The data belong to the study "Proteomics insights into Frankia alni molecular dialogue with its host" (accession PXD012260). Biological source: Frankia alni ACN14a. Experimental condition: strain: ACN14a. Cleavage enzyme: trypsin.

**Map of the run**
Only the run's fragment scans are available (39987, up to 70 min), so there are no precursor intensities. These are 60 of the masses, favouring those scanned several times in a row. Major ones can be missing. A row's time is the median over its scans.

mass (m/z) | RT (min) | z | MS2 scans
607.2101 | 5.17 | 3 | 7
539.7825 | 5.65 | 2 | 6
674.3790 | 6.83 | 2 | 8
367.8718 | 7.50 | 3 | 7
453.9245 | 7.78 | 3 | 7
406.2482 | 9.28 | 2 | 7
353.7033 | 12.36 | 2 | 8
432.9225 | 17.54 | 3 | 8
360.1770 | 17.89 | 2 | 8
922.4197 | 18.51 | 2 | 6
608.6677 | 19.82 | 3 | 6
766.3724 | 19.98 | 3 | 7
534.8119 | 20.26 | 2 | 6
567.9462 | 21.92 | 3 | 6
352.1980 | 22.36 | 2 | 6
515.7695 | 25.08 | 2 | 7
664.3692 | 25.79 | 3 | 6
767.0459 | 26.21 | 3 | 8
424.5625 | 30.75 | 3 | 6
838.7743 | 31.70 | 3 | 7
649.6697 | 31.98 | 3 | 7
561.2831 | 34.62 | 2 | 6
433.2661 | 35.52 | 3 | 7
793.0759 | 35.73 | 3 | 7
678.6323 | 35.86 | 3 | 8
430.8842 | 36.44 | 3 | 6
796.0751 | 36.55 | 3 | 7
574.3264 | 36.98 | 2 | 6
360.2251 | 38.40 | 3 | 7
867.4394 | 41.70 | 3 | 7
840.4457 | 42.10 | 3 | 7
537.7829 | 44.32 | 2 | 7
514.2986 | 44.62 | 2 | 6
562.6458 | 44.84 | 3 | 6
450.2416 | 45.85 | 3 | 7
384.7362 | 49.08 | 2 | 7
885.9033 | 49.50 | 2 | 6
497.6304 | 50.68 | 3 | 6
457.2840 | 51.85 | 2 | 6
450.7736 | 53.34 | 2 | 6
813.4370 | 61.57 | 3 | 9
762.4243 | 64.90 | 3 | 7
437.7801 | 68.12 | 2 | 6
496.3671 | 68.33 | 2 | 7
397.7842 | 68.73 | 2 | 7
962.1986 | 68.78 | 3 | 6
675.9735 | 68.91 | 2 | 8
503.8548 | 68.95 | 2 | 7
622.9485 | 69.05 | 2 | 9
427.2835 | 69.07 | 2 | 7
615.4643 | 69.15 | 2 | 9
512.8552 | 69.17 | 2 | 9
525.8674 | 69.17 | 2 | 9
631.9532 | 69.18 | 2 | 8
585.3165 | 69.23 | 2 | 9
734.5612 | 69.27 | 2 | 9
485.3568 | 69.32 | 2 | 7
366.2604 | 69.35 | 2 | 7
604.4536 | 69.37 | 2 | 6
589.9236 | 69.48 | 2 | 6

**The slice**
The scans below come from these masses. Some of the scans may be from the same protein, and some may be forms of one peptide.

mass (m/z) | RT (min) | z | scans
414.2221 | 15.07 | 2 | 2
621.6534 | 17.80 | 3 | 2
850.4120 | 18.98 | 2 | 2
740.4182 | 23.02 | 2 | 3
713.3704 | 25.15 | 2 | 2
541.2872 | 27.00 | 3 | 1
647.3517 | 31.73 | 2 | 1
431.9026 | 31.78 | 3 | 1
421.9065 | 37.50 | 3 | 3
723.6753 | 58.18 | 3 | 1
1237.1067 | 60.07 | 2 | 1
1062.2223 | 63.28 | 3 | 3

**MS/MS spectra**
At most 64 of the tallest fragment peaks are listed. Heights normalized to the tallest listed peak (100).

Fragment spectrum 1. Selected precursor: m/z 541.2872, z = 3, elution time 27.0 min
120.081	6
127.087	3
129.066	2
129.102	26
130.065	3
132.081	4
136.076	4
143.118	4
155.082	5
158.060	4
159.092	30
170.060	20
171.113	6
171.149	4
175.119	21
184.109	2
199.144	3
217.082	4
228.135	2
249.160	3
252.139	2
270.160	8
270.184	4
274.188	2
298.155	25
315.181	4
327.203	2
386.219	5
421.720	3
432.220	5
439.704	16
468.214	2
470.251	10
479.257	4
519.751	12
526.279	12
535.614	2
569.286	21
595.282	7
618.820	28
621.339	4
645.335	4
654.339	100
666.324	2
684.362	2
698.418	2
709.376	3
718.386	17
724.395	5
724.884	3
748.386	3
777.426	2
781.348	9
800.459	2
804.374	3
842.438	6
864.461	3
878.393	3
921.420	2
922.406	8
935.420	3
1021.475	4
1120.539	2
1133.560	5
Fragment annotation: y1 +R = 175.12 | y4²⁺ +RGD = 252.14 | y9²⁺ = 519.75 | y10²⁺ +V = 569.29 | y11²⁺ +V = 618.82 | y12²⁺ +A = 654.34 | y13²⁺ +K = 718.39 | y13³⁺ = 479.26 | b2 +WK = 315.18 | b3 +A = 386.22 | y8-H2O = 921.42 | y8-NH3 = 922.41 | y9-NH3 = 1021.48 | y10-NH3 = 1120.54 | y12-H2O²⁺ = 645.34 | y13-H2O²⁺ = 709.38 | b2-NH3 = 298.16 | p-NH3³⁺ = 535.61 | internal-AV-CO = 143.12 | internal-AV = 171.11 | internal-VV-CO = 171.15 | internal-VV = 199.14 | Imm-Y = 136.08 | Imm-W = 159.09
First choice: WKAVVVGSYERGDR (confidence 0.99)
Protein: Transcriptional regulator (DNA-binding protein) (FRAAL5240, Q0RF75)
Another precursor seems to contribute: FGPGEYGAER/2 at m/z 541.75, with y4 = 432.22 | y5 = 595.28 | y7 = 781.35 | y9 = 935.42

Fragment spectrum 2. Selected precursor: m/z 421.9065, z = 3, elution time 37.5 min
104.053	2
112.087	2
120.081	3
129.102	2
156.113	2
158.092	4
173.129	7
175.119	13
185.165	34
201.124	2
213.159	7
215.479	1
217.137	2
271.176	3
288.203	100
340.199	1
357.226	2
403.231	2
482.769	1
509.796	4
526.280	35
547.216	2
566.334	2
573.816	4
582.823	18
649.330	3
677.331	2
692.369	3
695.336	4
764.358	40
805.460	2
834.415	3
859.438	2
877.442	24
Fragment annotation: y1 +R = 175.12 | y2 +L = 288.20 | y3 +D = 403.23 | y5 +YE = 695.34 | y7²⁺ +IR = 482.77 | y8²⁺ +S = 526.28 | y9²⁺ +L = 582.82 | b2 +VL = 213.16 | y1-NH3 = 158.09 | y2-NH3 = 271.18 | y5-H2O = 677.33 | y6-NH3 = 834.42 | y9-H2O²⁺ = 573.82 | a2 = 185.17 | internal-LS-CO = 173.13 | internal-LS = 201.12 | internal-SIR = 357.23 | Imm-R-NH3 = 112.09
First choice: VLSIRYEDLR (confidence 0.99)
Protein: Transcriptional regulator (DNA-binding protein) (FRAAL5240, Q0RF75)

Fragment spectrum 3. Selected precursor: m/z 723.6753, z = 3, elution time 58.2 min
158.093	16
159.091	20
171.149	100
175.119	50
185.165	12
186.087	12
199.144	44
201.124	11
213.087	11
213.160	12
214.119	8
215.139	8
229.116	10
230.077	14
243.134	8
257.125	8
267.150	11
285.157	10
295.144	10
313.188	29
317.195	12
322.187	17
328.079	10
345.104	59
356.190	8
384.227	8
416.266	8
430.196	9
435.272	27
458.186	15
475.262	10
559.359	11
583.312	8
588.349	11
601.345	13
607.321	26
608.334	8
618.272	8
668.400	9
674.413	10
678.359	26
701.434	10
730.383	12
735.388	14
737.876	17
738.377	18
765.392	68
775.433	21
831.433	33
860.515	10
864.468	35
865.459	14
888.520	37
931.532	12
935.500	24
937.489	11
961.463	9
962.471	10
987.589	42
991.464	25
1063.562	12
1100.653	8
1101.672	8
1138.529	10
Fragment annotation: none made
First choice: unknown

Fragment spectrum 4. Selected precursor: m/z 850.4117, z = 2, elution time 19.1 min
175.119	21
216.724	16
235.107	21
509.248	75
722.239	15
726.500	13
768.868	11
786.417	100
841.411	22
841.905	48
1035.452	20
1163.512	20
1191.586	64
Fragment annotation: y1 +R = 175.12 | y4 +YNG = 509.25 | y14²⁺ = 768.87 | b2 +YA = 235.11 | b11 = 1191.59 | y9-NH3 = 1035.45 | y10-NH3 = 1163.51 | p-H2O²⁺ = 841.41 | p-NH3²⁺ = 841.91
First choice: YAATIQSQRGDYNGR (confidence 0.90)
Protein: Transcriptional regulator (DNA-binding protein) (FRAAL5240, Q0RF75)

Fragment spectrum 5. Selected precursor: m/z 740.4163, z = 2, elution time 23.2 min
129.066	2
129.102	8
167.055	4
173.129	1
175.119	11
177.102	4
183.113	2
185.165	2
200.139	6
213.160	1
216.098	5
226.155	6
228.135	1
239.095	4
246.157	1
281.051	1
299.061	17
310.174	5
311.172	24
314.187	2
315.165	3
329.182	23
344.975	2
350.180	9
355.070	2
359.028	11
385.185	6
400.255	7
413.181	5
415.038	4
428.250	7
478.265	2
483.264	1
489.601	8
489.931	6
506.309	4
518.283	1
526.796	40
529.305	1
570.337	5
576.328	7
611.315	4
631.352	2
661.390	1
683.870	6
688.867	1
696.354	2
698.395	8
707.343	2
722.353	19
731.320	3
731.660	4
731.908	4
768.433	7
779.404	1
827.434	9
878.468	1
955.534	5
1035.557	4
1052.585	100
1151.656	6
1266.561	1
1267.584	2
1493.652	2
Fragment annotation: y1 +R = 175.12 | y2 +A = 246.16 | y6 = 570.34 | y7 +Q = 698.40 | y8 +E = 827.43 | y9 +K = 955.53 | y9²⁺ = 478.27 | y10 +P = 1052.59 | y10²⁺ = 526.80 | y11 +V = 1151.66 | y11²⁺ = 576.33 | y13²⁺ +SQ = 683.87 | b3 +LSQ = 329.18 | b4 +V = 428.25 | y10-NH3 = 1035.56 | y10-NH3²⁺ = 518.28 | y12-H2O²⁺ = 631.35 | b2-H2O = 183.11 | b3-H2O = 311.17 | a2 = 173.13 | a4 = 400.26 | p-NH3²⁺ = 731.91 | internal-QV-CO = 200.14 | internal-SQ = 216.10 | internal-PK = 226.16 | internal-QV = 228.14 | internal-SQV = 315.17
First choice: LSQVPKEQGGPLAR (confidence 0.99)
Protein: Transcriptional regulator (DNA-binding protein) (FRAAL5240, Q0RF75)

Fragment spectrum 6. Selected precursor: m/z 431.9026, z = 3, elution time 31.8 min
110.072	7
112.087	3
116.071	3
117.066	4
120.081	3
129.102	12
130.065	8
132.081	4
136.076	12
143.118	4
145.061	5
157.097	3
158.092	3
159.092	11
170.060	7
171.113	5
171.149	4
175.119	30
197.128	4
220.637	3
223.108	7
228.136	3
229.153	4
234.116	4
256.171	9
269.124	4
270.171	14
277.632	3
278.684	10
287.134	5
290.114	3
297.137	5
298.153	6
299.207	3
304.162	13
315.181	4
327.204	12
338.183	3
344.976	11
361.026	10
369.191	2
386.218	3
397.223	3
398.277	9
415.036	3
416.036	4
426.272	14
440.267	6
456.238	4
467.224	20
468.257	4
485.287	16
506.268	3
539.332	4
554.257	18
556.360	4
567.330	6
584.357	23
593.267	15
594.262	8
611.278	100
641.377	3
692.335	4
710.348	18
Relative to scan 1, the neutral mass is about 328.15 Da lighter. Recurring here: scan 1's b2, b3 and y1.
Fragment annotation: y1 +R = 175.12 | y2 +E = 304.16 | y3 +Y = 467.22 | y3²⁺ = 234.12 | y4 +S = 554.26 | y4²⁺ = 277.63 | y5 +G = 611.28 | y6 +V = 710.35 | b2 +WK = 315.18 | b2²⁺ = 158.09 | b3 +A = 386.22 | b4 +V = 485.29 | b5 +V = 584.36 | y2-NH3 = 287.13 | y5-H2O = 593.27 | y5-H2O²⁺ = 297.14 | y6-H2O = 692.34 | b2-NH3 = 298.15 | b3-NH3 = 369.19 | b4-NH3 = 468.26 | b5-NH3 = 567.33 | a5 = 556.36 | internal-GS-CO = 117.07 | internal-VG-CO = 129.10 | internal-AV-CO = 143.12 | internal-GS = 145.06 | internal-VG = 157.10 | internal-AV = 171.11 | internal-KAV = 299.21 | internal-KAVV = 398.28 | Imm-R-NH3 = 112.09 | Imm-Y = 136.08 | Imm-W = 159.09
First choice: WKAVVVGSYER (confidence 0.99)
Protein: Transcriptional regulator (DNA-binding protein) (FRAAL5240, Q0RF75)

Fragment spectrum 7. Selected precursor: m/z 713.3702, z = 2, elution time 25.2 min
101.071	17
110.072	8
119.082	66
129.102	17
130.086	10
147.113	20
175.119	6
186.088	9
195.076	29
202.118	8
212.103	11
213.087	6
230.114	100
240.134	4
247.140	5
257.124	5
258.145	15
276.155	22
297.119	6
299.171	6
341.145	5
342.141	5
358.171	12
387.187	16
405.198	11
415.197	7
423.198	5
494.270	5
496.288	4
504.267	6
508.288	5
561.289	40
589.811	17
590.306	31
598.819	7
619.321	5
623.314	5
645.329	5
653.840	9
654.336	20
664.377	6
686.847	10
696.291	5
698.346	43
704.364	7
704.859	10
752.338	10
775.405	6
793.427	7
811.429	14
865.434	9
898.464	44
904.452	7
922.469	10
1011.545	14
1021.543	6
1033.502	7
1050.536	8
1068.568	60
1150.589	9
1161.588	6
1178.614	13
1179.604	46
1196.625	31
Fragment annotation: y1 +K = 147.11 | y2 +E = 276.16 | y3 +E = 405.20 | y4 +V = 504.27 | y5 +G = 561.29 | y6 +H = 698.35 | y7 +L = 811.43 | y8 +S = 898.46 | y9 +L = 1011.55 | y10 +G = 1068.57 | y11 +Q = 1196.63 | y11²⁺ = 598.82 | b2 +TQ = 230.11 | b3 +Q = 358.17 | b4 +G = 415.20 | b9 = 922.47 | b10 +V = 1021.54 | b11 +E = 1150.59 | y1-H2O = 129.10 | y1-NH3 = 130.09 | y2-H2O = 258.15 | y3-H2O = 387.19 | y7-H2O = 793.43 | y11-H2O = 1178.61 | y11-NH3 = 1179.60 | y11-H2O²⁺ = 589.81 | y11-NH3²⁺ = 590.31 | y12-H2O²⁺ = 653.84 | y12-NH3²⁺ = 654.34 | b2-H2O = 212.10 | b2-NH3 = 213.09 | b3-NH3 = 341.15 | a2 = 202.12 | p-H2O²⁺ = 704.36 | p-NH3²⁺ = 704.86 | internal-QG = 186.09 | internal-QQ = 257.12 | internal-QGL = 299.17 | internal-HGVE = 423.20 | Imm-Q = 101.07 | Imm-H = 110.07
First choice: TQQGLSLHGVEEK (confidence 0.99)
Protein: Transcriptional regulator (DNA-binding protein) (FRAAL5240, Q0RF75)

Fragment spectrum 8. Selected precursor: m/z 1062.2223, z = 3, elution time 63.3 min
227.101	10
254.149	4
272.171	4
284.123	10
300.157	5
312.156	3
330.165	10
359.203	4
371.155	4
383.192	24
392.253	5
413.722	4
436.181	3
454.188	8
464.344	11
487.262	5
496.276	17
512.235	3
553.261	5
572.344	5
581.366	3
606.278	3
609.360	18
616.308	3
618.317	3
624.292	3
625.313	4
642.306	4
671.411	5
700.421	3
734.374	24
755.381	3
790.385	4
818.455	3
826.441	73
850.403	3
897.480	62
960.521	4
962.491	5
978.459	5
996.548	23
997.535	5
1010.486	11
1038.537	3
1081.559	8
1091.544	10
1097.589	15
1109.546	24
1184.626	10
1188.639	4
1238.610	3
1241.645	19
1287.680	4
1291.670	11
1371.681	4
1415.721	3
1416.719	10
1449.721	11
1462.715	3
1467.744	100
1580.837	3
Fragment annotation: y2 +PR = 272.17 | y3 +S = 359.20 | y4 +Q = 487.26 | y5 +E = 616.31 | y7 +PL = 826.44 | y7²⁺ = 413.72 | y8 +A = 897.48 | y9 +V = 996.55 | y10 +T = 1097.59 | y11 +S = 1184.63 | y12 +G = 1241.65 | y14 +PE = 1467.74 | y14²⁺ = 734.37 | y15 +L = 1580.84 | y20²⁺ = 1038.54 | y26²⁺ = 1371.68 | b3 +LSE = 330.17 | b7 = 790.39 | b9 +YG = 1010.49 | b10 +V = 1109.55 | y14-H2O = 1449.72 | b3-H2O = 312.16 | b5-H2O = 496.28 | b6-H2O = 625.31 | b10-H2O = 1091.54 | b12-H2O = 1287.68 | a10 = 1081.56 | internal-PE = 227.10 | internal-GVP = 254.15 | internal-PEG = 284.12 | internal-GEL = 300.16 | internal-PEGS = 371.16 | internal-PVGE = 383.19 | internal-PVGELL = 609.36
First choice: LSELAEFYGVPVGELLPEGSTVAPLEQSPR (confidence 0.99)
Protein: Transcriptional regulator (DNA-binding protein) (FRAAL5240, Q0RF75)

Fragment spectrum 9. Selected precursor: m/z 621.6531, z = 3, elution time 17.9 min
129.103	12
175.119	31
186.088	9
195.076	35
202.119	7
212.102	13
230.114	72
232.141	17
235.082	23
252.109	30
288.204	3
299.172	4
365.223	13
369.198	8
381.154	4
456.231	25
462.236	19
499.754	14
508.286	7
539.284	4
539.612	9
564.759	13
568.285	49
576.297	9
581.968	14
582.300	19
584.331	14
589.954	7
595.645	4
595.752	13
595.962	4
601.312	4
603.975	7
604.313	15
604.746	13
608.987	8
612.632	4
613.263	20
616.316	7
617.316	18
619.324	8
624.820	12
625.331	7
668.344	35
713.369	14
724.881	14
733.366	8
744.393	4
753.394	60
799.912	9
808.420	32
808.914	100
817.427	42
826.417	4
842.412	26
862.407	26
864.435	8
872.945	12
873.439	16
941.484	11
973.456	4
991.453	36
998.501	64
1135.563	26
Compared with scan 7, this peptide measures about 437.21 Da heavier. Recurring here: scan 7's b2. Shifted by that mass: that scan's y1 to 584.33 (y5 here), y2 to 713.37 (y6 here), y3 to 842.41 (y7 here), y4 to 941.48 (y8 here), y5 to 998.50 (y9 here).
Fragment annotation: y1 +R = 175.12 | y2 +G = 232.14 | y3 +H = 369.20 | y4 +S = 456.23 | y5 +K = 584.33 | y6 +E = 713.37 | y7 +E = 842.41 | y8 +V = 941.48 | y9 +G = 998.50 | y9²⁺ = 499.75 | y10 +H = 1135.56 | y10²⁺ = 568.29 | y11²⁺ +L = 624.82 | y12²⁺ +S = 668.34 | y13²⁺ +L = 724.88 | y14²⁺ +G = 753.39 | y15²⁺ +Q = 817.43 | b2 +TQ = 230.11 | y8-H2O²⁺ = 462.24 | y11-NH3²⁺ = 616.32 | y14-H2O²⁺ = 744.39 | y15-H2O²⁺ = 808.42 | y15-NH3²⁺ = 808.91 | y16-NH3²⁺ = 872.95 | b2-H2O = 212.10 | a2 = 202.12 | internal-QG = 186.09 | internal-QGL = 299.17
First choice: TQQGLSLHGVEEKSHGR (confidence 0.99)
Protein: Transcriptional regulator (DNA-binding protein) (FRAAL5240, Q0RF75)

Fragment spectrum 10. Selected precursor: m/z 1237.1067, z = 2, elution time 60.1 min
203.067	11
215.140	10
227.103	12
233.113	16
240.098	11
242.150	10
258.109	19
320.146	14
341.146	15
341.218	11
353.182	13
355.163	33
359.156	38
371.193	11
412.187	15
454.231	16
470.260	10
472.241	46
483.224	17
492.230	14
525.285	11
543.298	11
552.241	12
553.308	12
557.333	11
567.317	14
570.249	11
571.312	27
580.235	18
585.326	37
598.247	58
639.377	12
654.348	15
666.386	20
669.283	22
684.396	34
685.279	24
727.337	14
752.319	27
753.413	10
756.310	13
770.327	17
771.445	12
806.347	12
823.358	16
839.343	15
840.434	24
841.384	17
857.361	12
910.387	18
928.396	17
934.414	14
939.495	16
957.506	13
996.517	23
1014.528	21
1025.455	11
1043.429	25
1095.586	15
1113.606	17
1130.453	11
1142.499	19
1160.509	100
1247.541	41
Fragment annotation: y2 +DV = 233.11 | y3 +S = 320.15 | y5 +TA = 492.23 | y9 = 806.35 | y10 +Q = 934.41 | y12 +PE = 1160.51 | y13 +S = 1247.54 | b2 +LT = 215.14 | b4 +EQ = 472.24 | b5 +L = 585.33 | b6 +V = 684.40 | b8 +SW = 957.51 | b9 +G = 1014.53 | b10 +V = 1113.61 | y12-H2O = 1142.50 | b4-H2O = 454.23 | b5-H2O = 567.32 | b6-H2O = 666.39 | b7-H2O = 753.41 | b8-H2O = 939.50 | b9-H2O = 996.52 | b10-H2O = 1095.59 | a5 = 557.33 | internal-SD = 203.07 | internal-PE = 227.10 | internal-EQ-H2O = 240.10 | internal-QL = 242.15 | internal-EQ = 258.11 | internal-TEQ-H2O = 341.15 | internal-QLV = 341.22 | internal-EQL-H2O = 353.18 | internal-PEQ = 355.16 | internal-TEQ = 359.16 | internal-EQL = 371.19 | internal-EQLV = 470.26 | internal-PEQGA = 483.22 | internal-PEQGAD = 598.25
First choice: LTEQLVSWGVLSPEQGADATASDV (confidence 0.99)
Protein: Transcriptional regulator (DNA-binding protein) (FRAAL5240, Q0RF75)

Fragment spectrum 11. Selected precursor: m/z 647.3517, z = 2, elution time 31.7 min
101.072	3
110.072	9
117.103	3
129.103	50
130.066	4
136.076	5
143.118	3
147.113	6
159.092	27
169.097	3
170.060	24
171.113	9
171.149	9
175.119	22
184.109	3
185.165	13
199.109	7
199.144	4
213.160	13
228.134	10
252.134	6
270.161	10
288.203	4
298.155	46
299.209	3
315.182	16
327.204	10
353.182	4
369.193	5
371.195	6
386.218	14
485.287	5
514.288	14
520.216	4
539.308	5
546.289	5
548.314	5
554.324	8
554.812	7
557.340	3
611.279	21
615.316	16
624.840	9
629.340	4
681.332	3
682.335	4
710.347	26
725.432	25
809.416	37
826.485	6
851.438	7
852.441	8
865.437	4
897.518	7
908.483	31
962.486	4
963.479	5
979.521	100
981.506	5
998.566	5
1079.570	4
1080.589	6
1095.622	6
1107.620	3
The same neutral mass as scan 6, in a different charge state and at about the same time. The peaks in common include that scan's b2, b3, b4, y1, y5 and y6.
Fragment annotation: y1 +R = 175.12 | y5 = 611.28 | y6 +V = 710.35 | y7 +V = 809.42 | y8 +V = 908.48 | y9 +A = 979.52 | y10 +K = 1107.62 | b2 +WK = 315.18 | b3 +A = 386.22 | b4 +V = 485.29 | y9-NH3 = 962.49 | b2-NH3 = 298.16 | b3-NH3 = 369.19 | internal-AV-CO = 143.12 | internal-AV = 171.11 | internal-VV-CO = 171.15 | internal-VV = 199.14 | internal-KAV = 299.21 | Imm-Y = 136.08 | Imm-W = 159.09
First choice: WKAVVVGSYER (confidence 0.99)
Protein: Transcriptional regulator (DNA-binding protein) (FRAAL5240, Q0RF75)

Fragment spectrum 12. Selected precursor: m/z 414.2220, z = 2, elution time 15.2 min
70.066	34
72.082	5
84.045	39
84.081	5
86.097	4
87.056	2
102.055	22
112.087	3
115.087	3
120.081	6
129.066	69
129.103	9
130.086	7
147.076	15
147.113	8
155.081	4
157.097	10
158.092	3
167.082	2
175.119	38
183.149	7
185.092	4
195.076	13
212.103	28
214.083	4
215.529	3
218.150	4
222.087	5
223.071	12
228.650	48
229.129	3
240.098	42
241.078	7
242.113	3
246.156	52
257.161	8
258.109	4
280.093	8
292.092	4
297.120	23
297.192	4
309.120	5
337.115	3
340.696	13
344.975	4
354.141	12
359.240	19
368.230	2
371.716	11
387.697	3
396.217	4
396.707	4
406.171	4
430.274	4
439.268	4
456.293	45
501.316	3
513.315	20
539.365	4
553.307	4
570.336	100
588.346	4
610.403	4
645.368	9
Against scan 5, this peptide measures about 652.39 Da lighter. Recurring here: scan 5's y1, y2 and y6.
Fragment annotation: y1 +R = 175.12 | y2 +A = 246.16 | y3 +L = 359.24 | y4 +P = 456.29 | y4²⁺ = 228.65 | y5 +G = 513.32 | y5²⁺ = 257.16 | y6 +G = 570.34 | b2 +EQ = 258.11 | y1-NH3 = 158.09 | y2-NH3 = 229.13 | y4-NH3 = 439.27 | y6-NH3 = 553.31 | b2-H2O = 240.10 | b3-H2O = 297.12 | b4-H2O = 354.14 | a1 = 102.06 | internal-GP = 155.08 | internal-GGP = 212.10 | Imm-P = 70.07 | Imm-E-H2O = 84.05 | Imm-L/I = 86.10 | Imm-R-NH3 = 112.09
First choice: EQGGPLAR (confidence 0.99)
Protein: Transcriptional regulator (DNA-binding protein) (FRAAL5240, Q0RF75)

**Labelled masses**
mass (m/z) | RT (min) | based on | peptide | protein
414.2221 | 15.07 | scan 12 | EQGGPLAR | Transcriptional regulator (DNA-binding protein) (Q0RF75)
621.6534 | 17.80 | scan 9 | TQQGLSLHGVEEKSHGR | Transcriptional regulator (DNA-binding protein) (Q0RF75)
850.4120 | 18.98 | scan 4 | YAATIQSQRGDYNGR | Transcriptional regulator (DNA-binding protein) (Q0RF75)
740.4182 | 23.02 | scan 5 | LSQVPKEQGGPLAR | Transcriptional regulator (DNA-binding protein) (Q0RF75)
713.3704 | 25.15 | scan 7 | TQQGLSLHGVEEK | Transcriptional regulator (DNA-binding protein) (Q0RF75)
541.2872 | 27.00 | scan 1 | WKAVVVGSYERGDR | Transcriptional regulator (DNA-binding protein) (Q0RF75)
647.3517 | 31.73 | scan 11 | WKAVVVGSYER | Transcriptional regulator (DNA-binding protein) (Q0RF75)
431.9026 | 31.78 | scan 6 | WKAVVVGSYER | Transcriptional regulator (DNA-binding protein) (Q0RF75)
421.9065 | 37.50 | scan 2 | VLSIRYEDLR | Transcriptional regulator (DNA-binding protein) (Q0RF75)
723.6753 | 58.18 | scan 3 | unknown | -
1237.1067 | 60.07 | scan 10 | LTEQLVSWGVLSPEQGADATASDV | Transcriptional regulator (DNA-binding protein) (Q0RF75)
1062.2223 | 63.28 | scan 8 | LSELAEFYGVPVGELLPEGSTVAPLEQSPR | Transcriptional regulator (DNA-binding protein) (Q0RF75)

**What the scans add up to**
- Scans 1, 2, 4, 5, 6, 7, 8, 9, 10, 11 and 12: 10 peptides of Transcriptional regulator (DNA-binding protein) (FRAAL5240, Q0RF75). These scans cover residues 21-51, 58-87, 95-133 and 146-169 of its 169 residues.